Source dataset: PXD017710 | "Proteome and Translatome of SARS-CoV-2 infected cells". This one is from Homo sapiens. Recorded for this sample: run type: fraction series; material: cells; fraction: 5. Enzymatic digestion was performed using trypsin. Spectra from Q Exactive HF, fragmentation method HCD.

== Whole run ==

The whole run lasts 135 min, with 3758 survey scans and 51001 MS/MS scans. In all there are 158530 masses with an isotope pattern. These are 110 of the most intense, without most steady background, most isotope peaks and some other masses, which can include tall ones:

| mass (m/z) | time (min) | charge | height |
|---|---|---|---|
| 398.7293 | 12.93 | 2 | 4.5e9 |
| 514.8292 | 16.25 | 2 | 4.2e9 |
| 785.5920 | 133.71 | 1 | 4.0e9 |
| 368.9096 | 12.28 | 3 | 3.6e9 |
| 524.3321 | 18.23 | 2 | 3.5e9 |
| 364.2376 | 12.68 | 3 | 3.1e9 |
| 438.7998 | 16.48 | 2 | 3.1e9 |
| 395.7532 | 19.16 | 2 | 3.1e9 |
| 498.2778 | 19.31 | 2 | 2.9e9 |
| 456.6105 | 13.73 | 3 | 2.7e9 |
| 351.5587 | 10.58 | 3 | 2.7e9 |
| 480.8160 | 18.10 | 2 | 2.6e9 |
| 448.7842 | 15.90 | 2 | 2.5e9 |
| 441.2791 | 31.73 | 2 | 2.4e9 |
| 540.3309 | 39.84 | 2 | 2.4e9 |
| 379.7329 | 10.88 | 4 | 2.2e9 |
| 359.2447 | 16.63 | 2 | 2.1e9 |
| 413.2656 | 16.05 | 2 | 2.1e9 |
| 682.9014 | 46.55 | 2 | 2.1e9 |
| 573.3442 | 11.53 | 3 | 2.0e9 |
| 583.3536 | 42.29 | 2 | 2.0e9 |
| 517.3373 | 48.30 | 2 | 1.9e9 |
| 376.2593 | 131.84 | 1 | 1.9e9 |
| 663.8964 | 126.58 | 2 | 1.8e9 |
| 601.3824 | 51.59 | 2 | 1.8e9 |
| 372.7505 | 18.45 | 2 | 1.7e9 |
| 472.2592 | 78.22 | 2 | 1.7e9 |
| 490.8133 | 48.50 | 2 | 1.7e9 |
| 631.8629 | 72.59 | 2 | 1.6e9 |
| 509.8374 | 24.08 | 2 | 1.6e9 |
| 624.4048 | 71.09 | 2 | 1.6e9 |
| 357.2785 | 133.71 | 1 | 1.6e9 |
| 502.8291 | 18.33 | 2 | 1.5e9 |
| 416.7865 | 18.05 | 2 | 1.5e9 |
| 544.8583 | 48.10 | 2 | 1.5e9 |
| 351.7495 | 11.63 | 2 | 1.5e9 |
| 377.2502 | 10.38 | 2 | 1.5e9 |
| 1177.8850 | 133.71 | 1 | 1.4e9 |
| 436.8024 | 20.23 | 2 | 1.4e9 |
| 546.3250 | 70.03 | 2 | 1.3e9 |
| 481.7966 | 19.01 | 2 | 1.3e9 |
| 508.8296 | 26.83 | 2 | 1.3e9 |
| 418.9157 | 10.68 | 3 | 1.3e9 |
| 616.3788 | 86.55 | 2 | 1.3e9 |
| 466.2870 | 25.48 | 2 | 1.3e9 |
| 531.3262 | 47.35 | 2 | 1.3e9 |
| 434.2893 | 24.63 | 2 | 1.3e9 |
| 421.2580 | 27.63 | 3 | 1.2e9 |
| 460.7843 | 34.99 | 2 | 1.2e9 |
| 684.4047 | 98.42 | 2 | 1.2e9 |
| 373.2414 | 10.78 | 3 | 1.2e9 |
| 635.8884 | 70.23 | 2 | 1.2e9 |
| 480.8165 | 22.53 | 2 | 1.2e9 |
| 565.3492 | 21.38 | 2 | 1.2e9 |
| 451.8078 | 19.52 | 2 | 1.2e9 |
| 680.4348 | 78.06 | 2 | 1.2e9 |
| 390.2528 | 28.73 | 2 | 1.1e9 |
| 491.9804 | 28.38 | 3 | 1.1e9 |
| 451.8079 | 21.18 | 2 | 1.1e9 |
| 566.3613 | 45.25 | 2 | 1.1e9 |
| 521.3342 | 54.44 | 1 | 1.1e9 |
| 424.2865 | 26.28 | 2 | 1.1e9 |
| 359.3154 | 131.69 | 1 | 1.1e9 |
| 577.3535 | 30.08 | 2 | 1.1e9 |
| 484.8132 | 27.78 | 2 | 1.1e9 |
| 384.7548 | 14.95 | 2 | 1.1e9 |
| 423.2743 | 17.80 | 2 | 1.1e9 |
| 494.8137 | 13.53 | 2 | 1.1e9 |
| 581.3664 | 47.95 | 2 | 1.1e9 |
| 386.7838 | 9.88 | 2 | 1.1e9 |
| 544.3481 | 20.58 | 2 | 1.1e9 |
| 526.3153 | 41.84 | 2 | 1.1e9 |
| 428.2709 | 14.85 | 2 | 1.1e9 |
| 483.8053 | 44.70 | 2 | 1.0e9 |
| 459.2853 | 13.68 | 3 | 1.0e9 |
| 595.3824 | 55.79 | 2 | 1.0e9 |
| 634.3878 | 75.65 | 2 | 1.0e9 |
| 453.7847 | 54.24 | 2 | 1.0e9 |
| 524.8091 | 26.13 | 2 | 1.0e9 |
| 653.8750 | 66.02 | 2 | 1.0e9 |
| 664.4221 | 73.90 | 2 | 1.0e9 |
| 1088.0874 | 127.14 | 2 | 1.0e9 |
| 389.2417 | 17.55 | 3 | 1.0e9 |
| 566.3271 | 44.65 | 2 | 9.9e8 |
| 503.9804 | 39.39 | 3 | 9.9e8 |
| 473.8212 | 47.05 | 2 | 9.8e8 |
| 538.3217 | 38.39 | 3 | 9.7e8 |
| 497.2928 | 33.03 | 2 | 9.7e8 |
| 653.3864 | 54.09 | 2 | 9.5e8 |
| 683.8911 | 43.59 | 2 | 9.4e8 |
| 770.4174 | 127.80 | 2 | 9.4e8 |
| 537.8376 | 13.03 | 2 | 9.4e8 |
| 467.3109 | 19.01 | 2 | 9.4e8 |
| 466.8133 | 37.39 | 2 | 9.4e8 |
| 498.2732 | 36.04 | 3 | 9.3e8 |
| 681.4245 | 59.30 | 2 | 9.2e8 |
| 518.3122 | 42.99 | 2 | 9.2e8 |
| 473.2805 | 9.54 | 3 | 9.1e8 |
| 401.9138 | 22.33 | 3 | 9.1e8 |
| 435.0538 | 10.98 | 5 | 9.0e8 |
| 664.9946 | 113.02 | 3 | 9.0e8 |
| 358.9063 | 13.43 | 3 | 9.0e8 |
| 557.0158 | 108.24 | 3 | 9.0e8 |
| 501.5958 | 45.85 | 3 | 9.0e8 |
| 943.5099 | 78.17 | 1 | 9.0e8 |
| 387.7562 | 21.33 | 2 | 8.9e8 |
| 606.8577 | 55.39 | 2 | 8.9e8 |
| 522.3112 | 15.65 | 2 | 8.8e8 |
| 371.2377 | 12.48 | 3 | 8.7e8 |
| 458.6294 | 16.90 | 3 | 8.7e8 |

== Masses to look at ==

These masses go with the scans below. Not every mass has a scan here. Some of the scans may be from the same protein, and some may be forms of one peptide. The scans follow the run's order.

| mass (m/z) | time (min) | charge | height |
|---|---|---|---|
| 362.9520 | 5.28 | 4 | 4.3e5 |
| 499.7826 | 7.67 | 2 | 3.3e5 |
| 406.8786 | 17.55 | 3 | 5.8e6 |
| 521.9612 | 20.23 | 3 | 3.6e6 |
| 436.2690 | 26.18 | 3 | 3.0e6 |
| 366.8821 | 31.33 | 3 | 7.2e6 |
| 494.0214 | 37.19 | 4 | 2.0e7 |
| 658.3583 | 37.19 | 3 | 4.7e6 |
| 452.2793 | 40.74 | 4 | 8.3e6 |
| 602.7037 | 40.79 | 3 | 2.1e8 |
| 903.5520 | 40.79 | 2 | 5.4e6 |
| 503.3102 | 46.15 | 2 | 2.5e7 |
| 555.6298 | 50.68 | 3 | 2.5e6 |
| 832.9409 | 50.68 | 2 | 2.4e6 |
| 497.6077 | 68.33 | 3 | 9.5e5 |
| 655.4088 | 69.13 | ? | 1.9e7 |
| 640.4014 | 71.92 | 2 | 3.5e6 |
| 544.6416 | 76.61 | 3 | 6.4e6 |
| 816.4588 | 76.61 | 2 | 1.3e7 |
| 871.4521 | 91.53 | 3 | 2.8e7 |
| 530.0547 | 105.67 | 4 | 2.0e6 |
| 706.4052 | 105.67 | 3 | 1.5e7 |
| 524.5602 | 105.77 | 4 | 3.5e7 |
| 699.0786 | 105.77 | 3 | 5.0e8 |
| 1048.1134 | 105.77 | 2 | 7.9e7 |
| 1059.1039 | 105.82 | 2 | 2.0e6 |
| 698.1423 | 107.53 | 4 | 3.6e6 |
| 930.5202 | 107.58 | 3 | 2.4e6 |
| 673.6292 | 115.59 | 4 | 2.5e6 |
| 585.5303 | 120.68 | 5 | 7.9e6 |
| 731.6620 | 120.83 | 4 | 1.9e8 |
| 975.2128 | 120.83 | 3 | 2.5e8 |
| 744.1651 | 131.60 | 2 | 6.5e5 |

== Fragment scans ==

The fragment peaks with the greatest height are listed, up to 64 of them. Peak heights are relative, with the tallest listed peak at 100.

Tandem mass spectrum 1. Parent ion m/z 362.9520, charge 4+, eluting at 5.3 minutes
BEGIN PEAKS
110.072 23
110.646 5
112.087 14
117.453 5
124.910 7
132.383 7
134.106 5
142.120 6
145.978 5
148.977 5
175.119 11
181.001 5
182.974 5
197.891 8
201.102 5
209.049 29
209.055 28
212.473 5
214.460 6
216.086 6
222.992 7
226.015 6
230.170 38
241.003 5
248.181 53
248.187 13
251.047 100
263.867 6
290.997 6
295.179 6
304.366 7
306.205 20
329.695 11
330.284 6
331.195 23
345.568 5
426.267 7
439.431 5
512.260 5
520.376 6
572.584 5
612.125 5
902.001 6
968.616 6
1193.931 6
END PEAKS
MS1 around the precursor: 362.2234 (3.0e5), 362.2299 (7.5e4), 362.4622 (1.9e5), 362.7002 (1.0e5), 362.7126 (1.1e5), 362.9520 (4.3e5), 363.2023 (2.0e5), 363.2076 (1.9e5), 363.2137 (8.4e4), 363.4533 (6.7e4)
Candidate: none found

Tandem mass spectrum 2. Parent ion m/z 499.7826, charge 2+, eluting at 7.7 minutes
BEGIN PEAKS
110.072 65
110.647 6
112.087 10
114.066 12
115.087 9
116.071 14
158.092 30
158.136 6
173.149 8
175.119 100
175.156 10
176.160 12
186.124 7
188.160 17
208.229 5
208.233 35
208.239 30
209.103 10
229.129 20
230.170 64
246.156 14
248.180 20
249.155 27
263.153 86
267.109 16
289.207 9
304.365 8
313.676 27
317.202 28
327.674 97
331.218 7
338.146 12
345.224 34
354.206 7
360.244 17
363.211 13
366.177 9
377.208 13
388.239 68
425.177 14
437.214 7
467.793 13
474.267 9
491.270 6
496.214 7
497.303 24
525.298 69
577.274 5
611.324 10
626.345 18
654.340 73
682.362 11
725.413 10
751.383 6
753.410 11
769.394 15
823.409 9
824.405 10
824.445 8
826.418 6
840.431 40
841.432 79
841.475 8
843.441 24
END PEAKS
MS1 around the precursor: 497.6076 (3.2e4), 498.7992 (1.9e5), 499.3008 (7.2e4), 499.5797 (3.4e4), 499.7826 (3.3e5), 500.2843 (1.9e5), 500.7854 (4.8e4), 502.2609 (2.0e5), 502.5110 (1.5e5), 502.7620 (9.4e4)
Candidate: (tmt)-SAHQ(deam)VAR (very strong, 99%)
Peak assignments:
ion	m/z
H immonium	110.072
R-17 immonium	112.087
y1-17	158.092
y1	175.119
int. AH	209.103
y2-17	229.129
cleaved tag	230.170
y2	246.156
int. HQ(deam)	267.109
a1	289.207
b1	317.202
b4^2	327.674
int. AHQ(deam)	338.146
y3	345.224
a2	360.244
int. HQ(deam)V	366.177
b5^2	377.208
b2	388.239
int. AHQ(deam)V	437.214
y4	474.267
prec-17^2	491.270
a3	497.303
b3	525.298
y5	611.324
a4	626.345
b4	654.340
y6	682.362
a5	725.413
b5	753.410
b6	824.445

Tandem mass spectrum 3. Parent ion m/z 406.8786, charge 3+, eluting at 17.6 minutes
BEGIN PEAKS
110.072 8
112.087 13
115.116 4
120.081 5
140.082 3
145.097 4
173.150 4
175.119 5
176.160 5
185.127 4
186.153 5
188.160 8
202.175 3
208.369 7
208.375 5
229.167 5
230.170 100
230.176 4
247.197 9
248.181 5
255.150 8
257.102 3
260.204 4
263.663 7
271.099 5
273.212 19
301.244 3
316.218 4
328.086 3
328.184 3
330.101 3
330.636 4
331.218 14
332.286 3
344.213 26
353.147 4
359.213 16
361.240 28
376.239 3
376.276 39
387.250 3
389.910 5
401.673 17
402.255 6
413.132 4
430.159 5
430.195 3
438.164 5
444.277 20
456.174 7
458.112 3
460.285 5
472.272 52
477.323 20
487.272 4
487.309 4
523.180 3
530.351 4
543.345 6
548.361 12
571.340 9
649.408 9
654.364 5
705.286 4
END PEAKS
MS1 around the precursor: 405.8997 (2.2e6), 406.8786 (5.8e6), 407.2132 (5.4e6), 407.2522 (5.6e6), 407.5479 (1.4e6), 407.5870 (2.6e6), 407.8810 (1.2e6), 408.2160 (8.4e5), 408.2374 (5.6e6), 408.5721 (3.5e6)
Candidate: unidentified

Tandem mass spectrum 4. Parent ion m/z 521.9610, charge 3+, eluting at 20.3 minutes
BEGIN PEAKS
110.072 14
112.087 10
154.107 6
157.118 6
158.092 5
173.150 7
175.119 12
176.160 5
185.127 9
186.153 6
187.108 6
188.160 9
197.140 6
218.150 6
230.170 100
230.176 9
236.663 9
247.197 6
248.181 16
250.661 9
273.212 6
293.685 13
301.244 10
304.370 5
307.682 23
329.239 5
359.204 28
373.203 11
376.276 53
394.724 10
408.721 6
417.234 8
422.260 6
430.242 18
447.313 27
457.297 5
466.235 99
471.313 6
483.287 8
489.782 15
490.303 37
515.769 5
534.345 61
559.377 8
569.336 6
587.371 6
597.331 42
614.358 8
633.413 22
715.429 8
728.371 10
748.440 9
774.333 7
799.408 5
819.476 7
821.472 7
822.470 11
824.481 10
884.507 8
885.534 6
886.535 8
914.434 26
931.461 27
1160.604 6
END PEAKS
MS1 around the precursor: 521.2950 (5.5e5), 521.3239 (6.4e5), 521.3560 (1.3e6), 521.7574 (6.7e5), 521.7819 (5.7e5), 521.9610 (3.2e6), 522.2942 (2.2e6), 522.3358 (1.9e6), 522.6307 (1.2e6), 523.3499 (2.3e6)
Candidate: (tmt)-RNNMADVSAK(tmt) (very strong, 99%)
Peak assignments:
ion	m/z
R-17 immonium	112.087
int. VS	187.108
cleaved tag	230.170
b2^2	250.661
b3^2	307.682
b4^2	373.203
y1	376.276
b5^2	408.721
y2	447.313
b6^2	466.235
b2-17	483.287
b7^2	515.769
y3	534.345
b3-17	597.331
b3	614.358
y4	633.413
b4-17	728.371
y5	748.440
b5-17	799.408
y6	819.476
b6-17	914.434
b6	931.461

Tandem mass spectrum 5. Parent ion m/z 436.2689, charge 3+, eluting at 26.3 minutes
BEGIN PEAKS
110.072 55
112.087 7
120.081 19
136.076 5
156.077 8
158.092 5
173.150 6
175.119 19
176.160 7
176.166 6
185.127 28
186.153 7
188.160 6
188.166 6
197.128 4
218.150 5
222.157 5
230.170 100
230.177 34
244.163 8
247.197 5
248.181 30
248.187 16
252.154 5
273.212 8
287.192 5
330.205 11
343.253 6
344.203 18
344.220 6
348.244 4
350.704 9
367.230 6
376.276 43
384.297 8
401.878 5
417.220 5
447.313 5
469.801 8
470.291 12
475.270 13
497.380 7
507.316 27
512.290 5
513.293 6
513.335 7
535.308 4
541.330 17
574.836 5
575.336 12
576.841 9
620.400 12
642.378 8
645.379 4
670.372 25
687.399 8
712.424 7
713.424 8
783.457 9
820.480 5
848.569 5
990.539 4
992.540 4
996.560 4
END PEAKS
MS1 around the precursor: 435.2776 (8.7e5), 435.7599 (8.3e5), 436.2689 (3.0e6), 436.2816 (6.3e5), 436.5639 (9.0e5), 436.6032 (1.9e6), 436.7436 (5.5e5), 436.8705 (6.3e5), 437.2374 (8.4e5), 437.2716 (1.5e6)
Candidate: (tmt)-TRAELMK(tmt) (strong, 95%)
Peak assignments:
ion	m/z
R-17 immonium	112.087
cleaved tag	230.170
b2^2	244.163
b4^2	344.203
y1	376.276
b2-17	470.291
y2	507.316
b3-17	541.330
y3	620.400
b4-17	670.372
b4	687.399
b5-17	783.457
y5	820.480

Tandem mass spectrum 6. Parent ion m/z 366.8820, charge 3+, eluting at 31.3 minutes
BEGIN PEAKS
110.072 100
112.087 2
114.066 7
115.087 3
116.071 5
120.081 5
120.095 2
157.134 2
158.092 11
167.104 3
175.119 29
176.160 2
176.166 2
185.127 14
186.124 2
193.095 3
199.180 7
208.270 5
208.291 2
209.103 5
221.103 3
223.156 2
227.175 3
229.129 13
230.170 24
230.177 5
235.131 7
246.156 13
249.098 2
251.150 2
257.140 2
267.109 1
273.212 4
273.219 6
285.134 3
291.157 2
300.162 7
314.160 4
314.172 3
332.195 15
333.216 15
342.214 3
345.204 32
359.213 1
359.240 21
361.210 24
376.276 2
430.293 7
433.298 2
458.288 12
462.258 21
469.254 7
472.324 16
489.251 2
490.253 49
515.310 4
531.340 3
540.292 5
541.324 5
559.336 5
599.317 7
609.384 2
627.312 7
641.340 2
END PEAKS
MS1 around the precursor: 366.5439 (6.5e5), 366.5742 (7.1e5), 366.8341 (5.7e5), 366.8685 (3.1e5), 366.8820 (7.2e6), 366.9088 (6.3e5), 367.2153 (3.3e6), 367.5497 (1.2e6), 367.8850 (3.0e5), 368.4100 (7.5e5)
Candidate: (tmt)-MQ(deam)HLIAR (very strong, 99%)
Peak assignments:
ion	m/z
H immonium	110.072
R-17 immonium	112.087
int. IA-28	157.134
y1-17	158.092
y1	175.119
int. IA	185.127
int. LI-28	199.180
int. HL-28	223.156
int. LI	227.175
y2-17	229.129
cleaved tag	230.170
y2	246.156
int. HL	251.150
int. Q(deam)H	267.109
b3^2	314.160
a1	333.216
y3-17	342.214
y3	359.240
b1	361.210
a2	462.258
y4	472.324
b2	490.253
a3	599.317
y5	609.384
b3	627.312

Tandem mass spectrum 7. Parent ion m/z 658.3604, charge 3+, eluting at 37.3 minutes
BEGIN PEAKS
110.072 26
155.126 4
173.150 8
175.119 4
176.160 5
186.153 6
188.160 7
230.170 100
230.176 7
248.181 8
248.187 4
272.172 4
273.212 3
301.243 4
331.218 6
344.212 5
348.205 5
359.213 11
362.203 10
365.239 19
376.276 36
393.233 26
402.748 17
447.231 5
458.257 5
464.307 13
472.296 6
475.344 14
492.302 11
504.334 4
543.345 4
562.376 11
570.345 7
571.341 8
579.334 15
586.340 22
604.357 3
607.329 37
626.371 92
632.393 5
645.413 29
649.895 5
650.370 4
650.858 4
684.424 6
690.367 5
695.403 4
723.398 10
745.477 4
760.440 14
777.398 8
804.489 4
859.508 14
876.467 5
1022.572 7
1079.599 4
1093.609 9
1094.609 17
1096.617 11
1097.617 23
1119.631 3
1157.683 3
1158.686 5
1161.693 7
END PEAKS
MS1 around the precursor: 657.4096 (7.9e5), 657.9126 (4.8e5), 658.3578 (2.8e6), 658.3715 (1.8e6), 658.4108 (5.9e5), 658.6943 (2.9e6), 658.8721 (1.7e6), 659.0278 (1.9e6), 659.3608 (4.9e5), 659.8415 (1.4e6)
Candidate: (tmt)-ELNHMLSDTGNRK(tmt) (very strong, 99%)
Peak assignments:
ion	m/z
H immonium	110.072
cleaved tag	230.170
a1	331.218
b1	359.213
b4^2	362.203
y1	376.276
y5^2	402.748
b2	472.296
b3	586.340
a4	695.403
b4	723.398
y5	804.489
y8	1119.631

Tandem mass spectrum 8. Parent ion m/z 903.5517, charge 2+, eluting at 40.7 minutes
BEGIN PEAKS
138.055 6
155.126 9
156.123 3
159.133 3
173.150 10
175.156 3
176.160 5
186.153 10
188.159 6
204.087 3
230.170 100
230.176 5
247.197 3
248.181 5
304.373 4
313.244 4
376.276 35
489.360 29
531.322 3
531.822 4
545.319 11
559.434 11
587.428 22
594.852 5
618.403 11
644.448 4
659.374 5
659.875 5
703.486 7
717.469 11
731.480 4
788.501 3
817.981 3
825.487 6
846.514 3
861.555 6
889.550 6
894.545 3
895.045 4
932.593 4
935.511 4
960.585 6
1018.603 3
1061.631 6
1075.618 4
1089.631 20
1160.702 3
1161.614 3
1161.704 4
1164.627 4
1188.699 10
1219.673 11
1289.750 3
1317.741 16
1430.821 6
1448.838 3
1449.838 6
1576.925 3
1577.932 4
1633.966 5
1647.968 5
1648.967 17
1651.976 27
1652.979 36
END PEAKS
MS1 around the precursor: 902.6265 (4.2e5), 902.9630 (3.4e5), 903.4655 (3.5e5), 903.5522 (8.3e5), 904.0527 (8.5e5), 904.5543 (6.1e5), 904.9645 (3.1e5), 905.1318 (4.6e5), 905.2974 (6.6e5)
Candidate: (tmt)-K(tmt)GSGTAEVELK(tmt) (very strong, 99%)
Peak assignments:
ion	m/z
cleaved tag	230.170
y1	376.276
y2	489.360
b7^2	545.319
a1	559.434
b1	587.428
b8^2	594.852
y3	618.403
b2	644.448
b9^2	659.374
b9^2 13C	659.875
a3	703.486
y4	717.469
b3	731.480
b4	788.501
y5	846.514
a5	861.555
b5	889.550
prec-18^2	894.545
prec-17^2	895.045
a6	932.593
b6	960.585
y7	1018.603
a7	1061.631
y8	1075.618
b7	1089.631
a8	1160.702
a8 13C	1161.704
b8	1188.699
y10	1219.673
a9	1289.750
b9	1317.741
b10	1430.821

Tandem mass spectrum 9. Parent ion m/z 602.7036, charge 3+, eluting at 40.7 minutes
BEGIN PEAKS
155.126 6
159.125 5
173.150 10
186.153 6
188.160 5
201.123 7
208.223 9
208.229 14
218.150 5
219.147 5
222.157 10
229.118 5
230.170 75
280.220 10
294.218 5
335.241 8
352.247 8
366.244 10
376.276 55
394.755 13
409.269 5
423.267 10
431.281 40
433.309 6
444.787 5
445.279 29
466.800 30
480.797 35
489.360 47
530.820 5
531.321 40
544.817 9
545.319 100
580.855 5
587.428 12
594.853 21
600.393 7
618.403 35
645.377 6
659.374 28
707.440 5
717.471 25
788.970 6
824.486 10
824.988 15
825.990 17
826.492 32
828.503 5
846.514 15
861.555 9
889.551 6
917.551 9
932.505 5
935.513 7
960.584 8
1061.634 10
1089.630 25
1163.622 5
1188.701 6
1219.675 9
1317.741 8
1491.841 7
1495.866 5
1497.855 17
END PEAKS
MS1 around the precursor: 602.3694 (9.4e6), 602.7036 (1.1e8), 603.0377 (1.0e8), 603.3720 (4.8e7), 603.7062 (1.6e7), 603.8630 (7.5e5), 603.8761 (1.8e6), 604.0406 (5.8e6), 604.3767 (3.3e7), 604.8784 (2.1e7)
The same neutral mass as scan 8, at another charge and at about the same time. Shared peaks include scan 8's b9, b9^2, y1, y2, y3, y4, y5 and y10.
Candidate: (tmt)-K(tmt)GSGTAEVELK(tmt) (very strong, 99%)
Peak assignments:
ion	m/z
int. EV-28	201.123
int. EV	229.118
cleaved tag	230.170
b1^2	294.218
b3^2	366.244
y1	376.276
b4^2	394.755
b5^2	445.279
b6^2	480.797
y2	489.360
b7^2	545.319
b1	587.428
b8^2	594.853
y3-18	600.393
y3	618.403
b9^2	659.374
y4	717.471
y5-18	828.503
y5	846.514
a5	861.555
b5	889.551
y6	917.551
b6	960.584
a7	1061.634
b7	1089.630
b8	1188.701
y10	1219.675
b9	1317.741

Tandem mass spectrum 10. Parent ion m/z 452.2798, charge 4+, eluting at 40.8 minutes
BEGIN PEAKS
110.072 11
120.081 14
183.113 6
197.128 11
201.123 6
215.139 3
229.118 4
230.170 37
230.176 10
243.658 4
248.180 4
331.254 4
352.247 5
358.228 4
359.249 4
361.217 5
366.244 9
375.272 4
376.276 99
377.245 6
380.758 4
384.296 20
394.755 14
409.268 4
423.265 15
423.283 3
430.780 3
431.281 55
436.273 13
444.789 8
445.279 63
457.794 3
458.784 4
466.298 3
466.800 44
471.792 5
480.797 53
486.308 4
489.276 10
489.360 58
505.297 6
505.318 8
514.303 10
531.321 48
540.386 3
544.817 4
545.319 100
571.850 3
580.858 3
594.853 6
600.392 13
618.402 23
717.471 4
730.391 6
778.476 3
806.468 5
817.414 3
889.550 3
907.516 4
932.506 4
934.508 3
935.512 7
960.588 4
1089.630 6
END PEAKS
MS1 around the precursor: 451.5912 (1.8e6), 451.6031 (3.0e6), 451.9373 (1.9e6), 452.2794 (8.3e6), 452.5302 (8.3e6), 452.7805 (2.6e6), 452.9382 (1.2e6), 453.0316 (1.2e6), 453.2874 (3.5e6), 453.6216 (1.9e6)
The same neutral mass as scan 9, at another charge and at about the same time. The peaks in common include scan 9's b6^2, b7, b7^2, b8^2, y1, y2, y3 and y4.
Candidate: (tmt)-K(tmt)GSGTAEVELK(tmt) (very strong, 99%)
Peak assignments:
ion	m/z
int. EV-28	201.123
int. EV	229.118
cleaved tag	230.170
y1-17	359.249
b3^2	366.244
y1	376.276
b4^2	394.755
b5-18^2	436.273
b5^2	445.279
b6-18^2	471.792
b6^2	480.797
y2	489.360
b7^2	545.319
b8^2	594.853
y3-18	600.392
y3	618.402
y4	717.471
b5	889.550
b6	960.588
b7	1089.630

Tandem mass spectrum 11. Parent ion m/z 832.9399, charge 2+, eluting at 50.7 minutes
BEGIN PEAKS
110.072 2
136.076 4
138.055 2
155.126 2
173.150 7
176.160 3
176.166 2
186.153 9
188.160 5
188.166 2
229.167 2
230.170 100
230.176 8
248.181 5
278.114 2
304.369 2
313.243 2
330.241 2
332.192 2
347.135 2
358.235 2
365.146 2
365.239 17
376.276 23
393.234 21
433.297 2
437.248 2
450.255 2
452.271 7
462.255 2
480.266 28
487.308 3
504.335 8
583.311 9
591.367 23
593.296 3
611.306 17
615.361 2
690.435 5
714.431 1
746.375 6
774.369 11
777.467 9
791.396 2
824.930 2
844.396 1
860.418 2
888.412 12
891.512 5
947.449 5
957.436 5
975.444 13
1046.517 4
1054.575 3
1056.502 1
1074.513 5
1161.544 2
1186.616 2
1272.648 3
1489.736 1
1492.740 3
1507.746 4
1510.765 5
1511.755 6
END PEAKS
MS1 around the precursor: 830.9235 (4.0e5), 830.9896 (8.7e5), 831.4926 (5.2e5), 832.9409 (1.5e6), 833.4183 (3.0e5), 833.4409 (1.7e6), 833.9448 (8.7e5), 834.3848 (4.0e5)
Candidate: (tmt)-YSMYNSVSQK(tmt) (very strong, 99%)
Peak assignments:
ion	m/z
Y immonium	136.076
cleaved tag	230.170
int. YN	278.114
int. YNS-18	347.135
int. YNS	365.146
a1	365.239
y1	376.276
b1	393.234
a2	452.271
b2-18	462.255
b2	480.266
y2-17	487.308
y2	504.335
a3	583.311
y3	591.367
b3-18	593.296
b3	611.306
y4	690.435
a4	746.375
b4	774.369
y5	777.467
a5	860.418
b5	888.412
y6	891.512
a6	947.449
b6-18	957.436
b6	975.444
a7	1046.517
y7	1054.575
b7-18	1056.502
b7	1074.513
b8	1161.544
y9	1272.648

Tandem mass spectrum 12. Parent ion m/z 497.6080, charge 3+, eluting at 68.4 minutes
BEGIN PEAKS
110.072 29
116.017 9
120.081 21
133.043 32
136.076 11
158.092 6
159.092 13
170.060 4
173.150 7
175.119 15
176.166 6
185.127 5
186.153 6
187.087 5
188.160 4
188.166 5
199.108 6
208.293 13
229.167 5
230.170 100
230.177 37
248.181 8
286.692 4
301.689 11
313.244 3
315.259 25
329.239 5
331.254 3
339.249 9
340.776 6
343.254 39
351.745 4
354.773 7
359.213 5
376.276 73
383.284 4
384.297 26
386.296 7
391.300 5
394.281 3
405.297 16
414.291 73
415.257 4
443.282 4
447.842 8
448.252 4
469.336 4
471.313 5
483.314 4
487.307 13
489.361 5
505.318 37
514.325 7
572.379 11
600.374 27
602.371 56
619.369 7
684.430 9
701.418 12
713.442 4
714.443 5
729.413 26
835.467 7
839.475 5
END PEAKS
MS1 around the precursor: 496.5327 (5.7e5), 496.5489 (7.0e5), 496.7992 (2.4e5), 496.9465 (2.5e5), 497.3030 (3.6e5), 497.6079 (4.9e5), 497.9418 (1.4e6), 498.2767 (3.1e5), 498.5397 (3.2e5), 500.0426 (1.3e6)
Candidate: (tmt)-IAWEC(cam)PEK(tmt) (very strong, 99%)
Peak assignments:
ion	m/z
C(cam) immonium	133.043
W immonium	159.092
cleaved tag	230.170
y3^2	301.689
a1	315.259
b1	343.254
y1	376.276
a2	386.296
b2	414.291
y2-18	487.307
y2	505.318
a3	572.379
b3	600.374
y3	602.371
a4	701.418
b4	729.413

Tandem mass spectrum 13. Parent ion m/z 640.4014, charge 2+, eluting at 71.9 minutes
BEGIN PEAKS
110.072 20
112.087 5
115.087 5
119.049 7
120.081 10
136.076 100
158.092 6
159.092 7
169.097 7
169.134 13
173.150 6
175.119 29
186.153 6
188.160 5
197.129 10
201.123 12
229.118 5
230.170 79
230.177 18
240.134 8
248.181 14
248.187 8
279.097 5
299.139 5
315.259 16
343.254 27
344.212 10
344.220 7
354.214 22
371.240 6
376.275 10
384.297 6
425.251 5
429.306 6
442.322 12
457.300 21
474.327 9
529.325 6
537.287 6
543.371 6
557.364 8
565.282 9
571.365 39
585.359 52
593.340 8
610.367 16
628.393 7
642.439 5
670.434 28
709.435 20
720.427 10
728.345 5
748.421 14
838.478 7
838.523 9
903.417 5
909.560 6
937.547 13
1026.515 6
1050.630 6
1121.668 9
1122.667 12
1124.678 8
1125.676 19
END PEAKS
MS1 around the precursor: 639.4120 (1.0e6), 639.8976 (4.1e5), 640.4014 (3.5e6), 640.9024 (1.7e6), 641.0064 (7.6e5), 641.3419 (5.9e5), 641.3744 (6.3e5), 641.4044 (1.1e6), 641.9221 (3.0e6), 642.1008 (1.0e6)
Candidate: (tmt)-LVEVPAAPVR (very strong, 99%)
Peak assignments:
ion	m/z
R-17 immonium	112.087
y1-17	158.092
y1	175.119
cleaved tag	230.170
int. PAA	240.134
a1	315.259
b1	343.254
y3-17	354.214
y3	371.240
y4-17	425.251
b2	442.322
a3	543.371
b3	571.365
y6-17	593.340
y6	610.367
a4	642.439
b4	670.434
y7	709.435
y8	838.478
b6	838.523
b7	909.560
y9	937.547

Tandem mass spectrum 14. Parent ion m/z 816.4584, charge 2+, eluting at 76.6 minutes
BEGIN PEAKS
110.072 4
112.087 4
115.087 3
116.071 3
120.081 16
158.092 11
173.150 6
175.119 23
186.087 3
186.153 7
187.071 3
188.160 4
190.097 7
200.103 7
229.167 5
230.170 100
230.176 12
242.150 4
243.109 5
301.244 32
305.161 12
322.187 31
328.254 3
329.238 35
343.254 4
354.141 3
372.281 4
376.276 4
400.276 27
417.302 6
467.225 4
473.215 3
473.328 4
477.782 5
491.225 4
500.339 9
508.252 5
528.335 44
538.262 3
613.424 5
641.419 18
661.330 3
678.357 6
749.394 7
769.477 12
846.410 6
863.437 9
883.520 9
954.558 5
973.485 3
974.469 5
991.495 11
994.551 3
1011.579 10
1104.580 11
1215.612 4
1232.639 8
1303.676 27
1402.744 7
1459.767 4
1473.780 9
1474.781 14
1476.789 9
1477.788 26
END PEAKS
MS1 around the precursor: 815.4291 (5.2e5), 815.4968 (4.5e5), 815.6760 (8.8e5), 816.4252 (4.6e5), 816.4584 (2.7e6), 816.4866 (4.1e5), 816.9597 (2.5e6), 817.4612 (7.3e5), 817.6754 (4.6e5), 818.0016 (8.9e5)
Candidate: (tmt)-VAQIQNAGLGEFR (very strong, 99%)
Peak assignments:
ion	m/z
R-17 immonium	112.087
F immonium	120.081
y1-17	158.092
y1	175.119
int. NA	186.087
int. GE	187.071
int. AQ	200.103
cleaved tag	230.170
int. QI	242.150
int. QN	243.109
a1	301.244
y2-17	305.161
y2	322.187
b1	329.238
a2	372.281
b2	400.276
y4-17	491.225
a3	500.339
y4	508.252
b3	528.335
a4	613.424
b4	641.419
y6-17	661.330
y6	678.357
y7	749.394
b5	769.477
y8-17	846.410
y8	863.437
b6	883.520
b7	954.558
y9-18	973.485
y9-17	974.469
y9	991.495
b8-17	994.551
b8	1011.579
y10	1104.580
y11-17	1215.612
y11	1232.639
y12	1303.676

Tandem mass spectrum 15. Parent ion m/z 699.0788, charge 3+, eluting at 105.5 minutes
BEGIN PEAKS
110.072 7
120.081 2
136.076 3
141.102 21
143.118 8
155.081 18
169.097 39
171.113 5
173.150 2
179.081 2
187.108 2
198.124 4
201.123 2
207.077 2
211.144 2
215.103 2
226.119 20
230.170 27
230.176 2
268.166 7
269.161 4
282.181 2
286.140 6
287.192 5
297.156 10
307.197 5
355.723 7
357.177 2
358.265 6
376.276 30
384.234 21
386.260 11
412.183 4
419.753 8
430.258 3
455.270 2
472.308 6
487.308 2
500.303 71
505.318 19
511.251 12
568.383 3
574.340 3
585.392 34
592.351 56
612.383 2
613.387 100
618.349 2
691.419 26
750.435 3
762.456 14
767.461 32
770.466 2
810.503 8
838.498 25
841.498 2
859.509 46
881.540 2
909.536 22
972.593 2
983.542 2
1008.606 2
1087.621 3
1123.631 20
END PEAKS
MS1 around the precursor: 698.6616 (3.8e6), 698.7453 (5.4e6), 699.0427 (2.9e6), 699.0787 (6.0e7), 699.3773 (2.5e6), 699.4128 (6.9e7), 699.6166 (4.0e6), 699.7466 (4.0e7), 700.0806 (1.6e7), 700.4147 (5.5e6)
Candidate: (tmt)-GVNLPGAAVDLPAVSEK(tmt) (very strong, 99%)
Peak assignments:
ion	m/z
int. PA-28	141.102
int. AV-28	143.118
int. PG	155.081
int. PA	169.097
int. AV	171.113
int. VS	187.108
int. LP	211.144
int. VD	215.103
int. PGA	226.119
cleaved tag	230.170
int. LPG	268.166
int. LPA	282.181
int. AVD	286.140
b1	287.192
int. PGAA	297.156
int. AAVD	357.177
a2	358.265
y1	376.276
b2	386.260
y6^2	430.258
a3	472.308
y2-18	487.308
b3	500.303
y2	505.318
int. PGAAVD	511.251
y3-18	574.340
a4	585.392
y3	592.351
b4	613.387
y4	691.419
b6-17	750.435
y5	762.456
b6	767.461
a7	810.503
b7	838.498
y6-18	841.498
y6	859.509
a8	881.540
b8	909.536
y7	972.593
b9	1008.606
y8	1087.621
b10	1123.631

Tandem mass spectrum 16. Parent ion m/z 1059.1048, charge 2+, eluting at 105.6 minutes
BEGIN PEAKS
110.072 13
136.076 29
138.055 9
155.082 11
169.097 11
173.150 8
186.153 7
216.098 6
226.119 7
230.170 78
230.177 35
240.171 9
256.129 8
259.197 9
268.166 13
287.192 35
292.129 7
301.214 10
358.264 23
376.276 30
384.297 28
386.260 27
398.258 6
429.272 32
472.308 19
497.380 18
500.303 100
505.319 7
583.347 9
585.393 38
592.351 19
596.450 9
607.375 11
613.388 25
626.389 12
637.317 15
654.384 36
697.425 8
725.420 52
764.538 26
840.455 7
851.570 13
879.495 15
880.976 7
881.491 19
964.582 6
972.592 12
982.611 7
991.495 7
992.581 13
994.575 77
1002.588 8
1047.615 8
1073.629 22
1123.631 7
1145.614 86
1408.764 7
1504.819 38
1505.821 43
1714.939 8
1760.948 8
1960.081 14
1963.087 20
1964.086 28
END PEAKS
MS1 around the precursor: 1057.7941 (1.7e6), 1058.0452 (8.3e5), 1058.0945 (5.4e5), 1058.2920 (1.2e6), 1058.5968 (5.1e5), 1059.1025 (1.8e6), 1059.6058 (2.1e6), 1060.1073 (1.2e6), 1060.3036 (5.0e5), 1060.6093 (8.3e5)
Compared with scan 15, this peptide measures about 21.98 Da heavier. The peaks in common include that scan's b1, b2, b3, b4, y1, y2, y3 and y7. Shifted by that mass: that scan's b10 to 1145.614.
Candidate: (tmt)-GVNLPGAAVDLPAVSEK(tmt) + a sodium ion in place of a proton (+21.982 Da) (site open) (strong, 90%)
Peak assignments:
ion	m/z
int. PGA	226.119
cleaved tag	230.170
a1	259.197
int. LPG	268.166
b1	287.192
a2	358.264
y1	376.276
b2	386.260
a3	472.308
b3	500.303
y2	505.319
a4	585.393
y3	592.351
b4	613.388
y7	972.592
b10	1145.614
y13	1504.819
y13 13C	1505.821

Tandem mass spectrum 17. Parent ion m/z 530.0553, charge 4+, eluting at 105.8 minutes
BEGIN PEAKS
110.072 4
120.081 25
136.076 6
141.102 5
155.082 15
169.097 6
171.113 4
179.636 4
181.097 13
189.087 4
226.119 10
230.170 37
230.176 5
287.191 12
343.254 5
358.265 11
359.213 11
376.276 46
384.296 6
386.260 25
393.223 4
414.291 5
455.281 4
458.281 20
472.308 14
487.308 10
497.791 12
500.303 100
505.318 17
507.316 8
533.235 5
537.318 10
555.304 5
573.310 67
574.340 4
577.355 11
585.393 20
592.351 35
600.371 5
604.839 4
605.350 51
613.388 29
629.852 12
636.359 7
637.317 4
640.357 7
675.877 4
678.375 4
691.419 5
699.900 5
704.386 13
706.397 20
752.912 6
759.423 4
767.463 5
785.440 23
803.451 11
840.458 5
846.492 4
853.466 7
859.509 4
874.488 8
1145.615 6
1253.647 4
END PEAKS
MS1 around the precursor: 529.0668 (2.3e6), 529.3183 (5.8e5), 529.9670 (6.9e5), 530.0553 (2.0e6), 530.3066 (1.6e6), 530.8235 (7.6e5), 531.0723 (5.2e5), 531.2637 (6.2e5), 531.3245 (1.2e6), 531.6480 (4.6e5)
Same neutral mass as scan 16, at another charge and at about the same time. Recurring here: that scan's b1, b2, b3, b4, b10, y1, y2 and y3.
Candidate: (tmt)-GVNLPGAAVDLPAVSEK(tmt) plus a sodium ion in place of a proton (+21.982 Da), site not determined (strong, 90%)
Peak assignments:
ion	m/z
int. PA-28	141.102
int. PG	155.082
int. PA	169.097
int. AV	171.113
int. PGA	226.119
cleaved tag	230.170
b1	287.191
a2	358.265
y1	376.276
b2	386.260
a3	472.308
y2-18	487.308
b3	500.303
y2	505.318
int. PGAAVD(na)	533.235
y8^2	555.304
y3-18	574.340
a4	585.393
y3	592.351
y9^2	604.839
b4	613.388
y10^2	640.357
y11^2	675.877
y4	691.419
y12^2	704.386
y13^2	752.912
b6	767.463
y6	859.509
b10	1145.615

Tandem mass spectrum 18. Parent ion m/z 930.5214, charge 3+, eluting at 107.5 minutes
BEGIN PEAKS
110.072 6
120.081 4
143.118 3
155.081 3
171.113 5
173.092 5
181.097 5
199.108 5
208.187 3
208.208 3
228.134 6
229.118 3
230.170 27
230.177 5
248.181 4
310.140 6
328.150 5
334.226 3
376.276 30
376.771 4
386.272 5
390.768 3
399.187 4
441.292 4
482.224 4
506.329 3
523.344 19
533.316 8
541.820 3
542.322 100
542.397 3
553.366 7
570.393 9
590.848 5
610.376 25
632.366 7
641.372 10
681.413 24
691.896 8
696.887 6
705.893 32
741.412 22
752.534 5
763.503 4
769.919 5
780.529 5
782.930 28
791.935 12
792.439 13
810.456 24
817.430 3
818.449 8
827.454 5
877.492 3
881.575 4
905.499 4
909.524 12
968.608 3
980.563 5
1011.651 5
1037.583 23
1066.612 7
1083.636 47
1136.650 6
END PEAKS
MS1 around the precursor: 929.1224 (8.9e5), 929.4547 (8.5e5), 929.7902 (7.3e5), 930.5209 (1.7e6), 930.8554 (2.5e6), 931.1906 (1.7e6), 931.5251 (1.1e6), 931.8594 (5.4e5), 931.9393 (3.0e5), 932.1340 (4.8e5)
Candidate: (tmt)-RLAPITSDPTEATAVGAVEASFK(tmt) (very strong, 99%)
Peak assignments:
ion	m/z
F immonium	120.081
int. AV-28	143.118
int. AT-18	155.081
int. AV	171.113
int. AT	173.092
int. PT-18	181.097
int. PT	199.108
int. AVG	228.134
int. VE	229.118
cleaved tag	230.170
int. PTE-18	310.140
int. PTE	328.150
b4^2	334.226
y1	376.276
b1	386.272
b5^2	390.768
int. PTEA	399.187
b6^2	441.292
y2	523.344
b8-18^2	533.316
b8^2	542.322
a3	542.397
b3-17	553.366
b3	570.393
b9^2	590.848
y3	610.376
b10-18^2	632.366
b10^2	641.372
y4	681.413
b11-18^2	696.887
b11^2	705.893
b12^2	741.412
a5	752.534
b5-17	763.503
b5	780.529
b13-18^2	782.930
b13^2	791.935
y5-18	792.439
y5	810.456
b14-18^2	818.449
b14^2	827.454
b6	881.575
b16^2	905.499
y6	909.524
b7	968.608
y7	980.563
y8	1037.583
b8-17	1066.612
b8	1083.636
y9	1136.650

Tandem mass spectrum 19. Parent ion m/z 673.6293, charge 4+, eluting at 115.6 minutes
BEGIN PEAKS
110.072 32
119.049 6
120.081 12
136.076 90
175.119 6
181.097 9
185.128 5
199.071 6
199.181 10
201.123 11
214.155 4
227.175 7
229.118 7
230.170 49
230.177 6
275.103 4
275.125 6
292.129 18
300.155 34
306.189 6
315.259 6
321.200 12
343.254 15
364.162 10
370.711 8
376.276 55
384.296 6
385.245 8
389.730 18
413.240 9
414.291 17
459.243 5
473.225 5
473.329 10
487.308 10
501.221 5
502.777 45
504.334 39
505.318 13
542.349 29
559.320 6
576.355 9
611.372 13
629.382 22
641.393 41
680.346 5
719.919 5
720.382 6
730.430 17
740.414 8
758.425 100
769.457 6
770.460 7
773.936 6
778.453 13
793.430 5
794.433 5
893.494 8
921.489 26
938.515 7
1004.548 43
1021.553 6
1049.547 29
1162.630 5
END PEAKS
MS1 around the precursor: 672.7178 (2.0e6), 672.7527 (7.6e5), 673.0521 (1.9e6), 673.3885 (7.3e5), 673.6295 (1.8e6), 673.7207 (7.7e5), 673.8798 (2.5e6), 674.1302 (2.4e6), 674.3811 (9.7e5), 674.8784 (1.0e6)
Candidate: (tmt)-LAQSEYQLLADIIPEHHQK(tmt) (very strong, 99%)
Peak assignments:
ion	m/z
H immonium	110.072
Y immonium	136.076
int. LA	185.128
int. LL-28	199.181
int. DI-28	201.123
int. LL	227.175
int. DI	229.118
cleaved tag	230.170
int. HH	275.125
int. YQ	292.129
int. LAD	300.155
a1	315.259
y3^2	321.200
b1	343.254
int. PEH	364.162
y1	376.276
y4^2	389.730
int. LLAD	413.240
b2	414.291
y2-17	487.308
int. PEHH	501.221
y6^2	502.777
y2	504.334
b3	542.349
y7^2	559.320
b4-18	611.372
b4	629.382
y3	641.393
a5	730.430
b5-18	740.414
b5	758.425
y4	778.453
a6	893.494
b6	921.489
y6	1004.548
a7	1021.553
b7	1049.547
b8	1162.630

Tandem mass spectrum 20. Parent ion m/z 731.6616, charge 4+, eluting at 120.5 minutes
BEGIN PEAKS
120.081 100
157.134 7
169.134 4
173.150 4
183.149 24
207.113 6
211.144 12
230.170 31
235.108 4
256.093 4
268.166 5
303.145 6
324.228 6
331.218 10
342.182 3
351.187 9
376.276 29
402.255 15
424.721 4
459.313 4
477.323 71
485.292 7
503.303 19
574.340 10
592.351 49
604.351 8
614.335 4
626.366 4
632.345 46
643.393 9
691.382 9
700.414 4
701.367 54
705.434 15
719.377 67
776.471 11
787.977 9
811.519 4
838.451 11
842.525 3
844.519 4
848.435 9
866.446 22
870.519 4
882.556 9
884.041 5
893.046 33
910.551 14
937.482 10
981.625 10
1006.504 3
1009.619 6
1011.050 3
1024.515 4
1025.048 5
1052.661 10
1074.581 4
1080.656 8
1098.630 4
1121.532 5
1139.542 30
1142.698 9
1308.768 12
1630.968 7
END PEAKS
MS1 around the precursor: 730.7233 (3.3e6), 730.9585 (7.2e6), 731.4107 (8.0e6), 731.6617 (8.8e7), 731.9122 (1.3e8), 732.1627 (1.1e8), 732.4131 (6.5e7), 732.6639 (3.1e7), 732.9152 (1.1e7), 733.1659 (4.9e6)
Candidate: (tmt)-TATESFASDPILYRPVAVALDTK(tmt) (very strong, 99%)
Peak assignments:
ion	m/z
F immonium	120.081
int. PI-28	183.149
int. SF-28	207.113
int. PI	211.144
cleaved tag	230.170
int. SF	235.108
int. PVA	268.166
int. PIL	324.228
b1	331.218
y1	376.276
b2	402.255
y2-18	459.313
y2	477.323
b3-18	485.292
b3	503.303
y3-18	574.340
y3	592.351
a4	604.351
b4-18	614.335
b4	632.345
int. PILYR	643.393
a5	691.382
b5-18	701.367
y4	705.434
b5	719.377
y5	776.471
y12^2	787.977
a6	838.451
y13^2	844.519
b6-18	848.435
b6	866.446
y14-18^2	884.041
y14^2	893.046
b7	937.482
b8-18	1006.504
b8	1024.515
b17^2	1025.048
b18^2	1074.581
b9-18	1121.532
b9	1139.542
y9	1142.698

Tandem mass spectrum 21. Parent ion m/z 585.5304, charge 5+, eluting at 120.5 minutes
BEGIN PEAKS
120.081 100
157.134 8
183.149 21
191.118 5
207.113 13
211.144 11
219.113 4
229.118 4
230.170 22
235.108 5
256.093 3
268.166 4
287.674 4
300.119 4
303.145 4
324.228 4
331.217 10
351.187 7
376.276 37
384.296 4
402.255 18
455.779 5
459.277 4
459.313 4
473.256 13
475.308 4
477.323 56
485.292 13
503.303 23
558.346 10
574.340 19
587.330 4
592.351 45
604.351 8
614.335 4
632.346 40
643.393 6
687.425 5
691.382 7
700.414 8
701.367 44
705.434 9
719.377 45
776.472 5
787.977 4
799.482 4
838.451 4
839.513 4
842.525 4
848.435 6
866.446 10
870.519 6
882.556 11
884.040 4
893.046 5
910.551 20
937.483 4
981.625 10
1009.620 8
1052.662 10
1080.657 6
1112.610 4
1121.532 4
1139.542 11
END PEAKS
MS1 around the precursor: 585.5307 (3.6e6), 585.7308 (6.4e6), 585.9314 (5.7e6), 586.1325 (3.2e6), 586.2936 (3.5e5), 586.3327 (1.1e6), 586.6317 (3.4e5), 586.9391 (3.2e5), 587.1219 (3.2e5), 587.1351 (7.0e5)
The same neutral mass as scan 20, in a different charge state and at about the same time. Recurring here: that scan's b9, y1, y2, y3, y4, y5, y12^2 and y14^2.
Candidate: (tmt)-TATESFASDPILYRPVAVALDTK(tmt) (very strong, 99%)
Peak assignments:
ion	m/z
F immonium	120.081
int. PI-28	183.149
int. FA-28	191.118
int. SF-28	207.113
int. PI	211.144
int. FA	219.113
int. LD	229.118
cleaved tag	230.170
int. SF	235.108
int. PVA	268.166
y3-18^2	287.674
int. SDP	300.119
int. PIL	324.228
b1	331.217
y1	376.276
b2	402.255
y2-18	459.313
a3	475.308
y2	477.323
b3-18	485.292
b3	503.303
y3-18	574.340
y3	592.351
a4	604.351
b4-18	614.335
b4	632.346
int. PILYR	643.393
y4-18	687.425
a5	691.382
b5-18	701.367
y4	705.434
b5	719.377
y5	776.472
y12^2	787.977
a6	838.451
b6-18	848.435
b6	866.446
y14-18^2	884.040
y14^2	893.046
b7	937.483
b9-18	1121.532
b9	1139.542

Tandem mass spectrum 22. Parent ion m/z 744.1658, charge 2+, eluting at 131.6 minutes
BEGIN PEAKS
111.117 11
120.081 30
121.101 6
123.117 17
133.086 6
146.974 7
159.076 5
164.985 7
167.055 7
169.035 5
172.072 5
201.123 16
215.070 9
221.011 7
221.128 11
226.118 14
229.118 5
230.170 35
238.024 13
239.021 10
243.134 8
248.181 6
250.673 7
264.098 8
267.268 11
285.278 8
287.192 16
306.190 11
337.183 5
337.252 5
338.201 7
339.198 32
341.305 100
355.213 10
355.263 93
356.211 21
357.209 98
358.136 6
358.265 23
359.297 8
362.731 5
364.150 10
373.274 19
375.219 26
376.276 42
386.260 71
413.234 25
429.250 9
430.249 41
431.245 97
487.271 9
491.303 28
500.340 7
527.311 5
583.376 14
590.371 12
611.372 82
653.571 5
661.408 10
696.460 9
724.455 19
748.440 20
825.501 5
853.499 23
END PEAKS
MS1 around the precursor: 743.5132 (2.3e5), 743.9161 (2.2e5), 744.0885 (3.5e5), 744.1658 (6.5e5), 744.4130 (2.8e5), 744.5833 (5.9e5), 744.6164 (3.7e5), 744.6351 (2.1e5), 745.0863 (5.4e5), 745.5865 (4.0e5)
Candidate: no peptide assigned

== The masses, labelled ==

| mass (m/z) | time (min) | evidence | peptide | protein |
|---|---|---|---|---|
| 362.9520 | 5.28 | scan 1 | unknown | - |
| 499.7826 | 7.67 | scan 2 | (tmt)-SAHQ(deam)VAR | PKM |
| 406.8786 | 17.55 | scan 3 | unknown | - |
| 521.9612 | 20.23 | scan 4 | (tmt)-RNNMADVSAK(tmt) | RUSF1 |
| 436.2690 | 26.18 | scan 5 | (tmt)-TRAELMK(tmt) | ISY1 |
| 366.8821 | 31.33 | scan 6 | (tmt)-MQ(deam)HLIAR | PKM |
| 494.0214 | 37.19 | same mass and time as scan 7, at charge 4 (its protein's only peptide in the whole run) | (tmt)-ELNHMLSDTGNRK(tmt) | S100A16 (rests on one peptide) |
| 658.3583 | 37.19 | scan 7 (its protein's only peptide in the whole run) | (tmt)-ELNHMLSDTGNRK(tmt) | S100A16 (rests on one peptide) |
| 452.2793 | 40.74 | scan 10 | (tmt)-K(tmt)GSGTAEVELK(tmt) | PKM |
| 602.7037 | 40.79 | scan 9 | (tmt)-K(tmt)GSGTAEVELK(tmt) | PKM |
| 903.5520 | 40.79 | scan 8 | (tmt)-K(tmt)GSGTAEVELK(tmt) | PKM |
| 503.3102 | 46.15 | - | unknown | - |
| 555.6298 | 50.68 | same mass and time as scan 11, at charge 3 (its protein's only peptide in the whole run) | (tmt)-YSMYNSVSQK(tmt) | CMTR1 (rests on one peptide) |
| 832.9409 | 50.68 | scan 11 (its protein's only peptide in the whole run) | (tmt)-YSMYNSVSQK(tmt) | CMTR1 (rests on one peptide) |
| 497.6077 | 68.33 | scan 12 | (tmt)-IAWEC(cam)PEK(tmt) | UBE2O |
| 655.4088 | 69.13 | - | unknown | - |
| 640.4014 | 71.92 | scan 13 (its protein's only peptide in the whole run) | (tmt)-LVEVPAAPVR | RIOX1 (rests on one peptide) |
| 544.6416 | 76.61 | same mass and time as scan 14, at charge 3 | (tmt)-VAQIQNAGLGEFR | ISY1 |
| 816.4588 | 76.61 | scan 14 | (tmt)-VAQIQNAGLGEFR | ISY1 |
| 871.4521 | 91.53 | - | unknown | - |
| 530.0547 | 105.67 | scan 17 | (tmt)-GVNLPGAAVDLPAVSEK(tmt) and a sodium ion in place of a proton (+21.982 Da), position not fixed by the fragments | PKM |
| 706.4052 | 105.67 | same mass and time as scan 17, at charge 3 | (tmt)-GVNLPGAAVDLPAVSEK(tmt) and a sodium ion in place of a proton (+21.982 Da), position not fixed by the fragments | PKM |
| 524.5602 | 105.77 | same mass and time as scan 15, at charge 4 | (tmt)-GVNLPGAAVDLPAVSEK(tmt) | PKM |
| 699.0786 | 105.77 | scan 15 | (tmt)-GVNLPGAAVDLPAVSEK(tmt) | PKM |
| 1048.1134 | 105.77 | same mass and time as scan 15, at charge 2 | (tmt)-GVNLPGAAVDLPAVSEK(tmt) | PKM |
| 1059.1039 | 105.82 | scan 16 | (tmt)-GVNLPGAAVDLPAVSEK(tmt) plus a sodium ion in place of a proton (+21.982 Da), site not determined | PKM |
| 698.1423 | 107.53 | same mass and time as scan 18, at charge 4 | (tmt)-RLAPITSDPTEATAVGAVEASFK(tmt) | PKM |
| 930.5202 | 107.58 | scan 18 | (tmt)-RLAPITSDPTEATAVGAVEASFK(tmt) | PKM |
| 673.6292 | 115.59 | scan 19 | (tmt)-LAQSEYQLLADIIPEHHQK(tmt) | EXOC7 |
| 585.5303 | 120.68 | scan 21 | (tmt)-TATESFASDPILYRPVAVALDTK(tmt) | PKM |
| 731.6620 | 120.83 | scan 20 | (tmt)-TATESFASDPILYRPVAVALDTK(tmt) | PKM |
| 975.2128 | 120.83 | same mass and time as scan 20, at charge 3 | (tmt)-TATESFASDPILYRPVAVALDTK(tmt) | PKM |
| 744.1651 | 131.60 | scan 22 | unknown | - |

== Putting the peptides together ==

- Scans 2, 6, 8, 9, 10, 15, 16, 17, 18, 20 and 21: 6 peptides of Pyruvate kinase PKM (PKM, P14618). These scans cover residues 93-115, 125-135, 208-224, 377-383, 400-422 and 437-443 of its 531 residues.
- Scans 5 and 14: 2 peptides of Pre-mRNA-splicing factor ISY1 homolog (ISY1, Q9ULR0). These scans cover residues 57-69 and 147-153 of its 285 residues.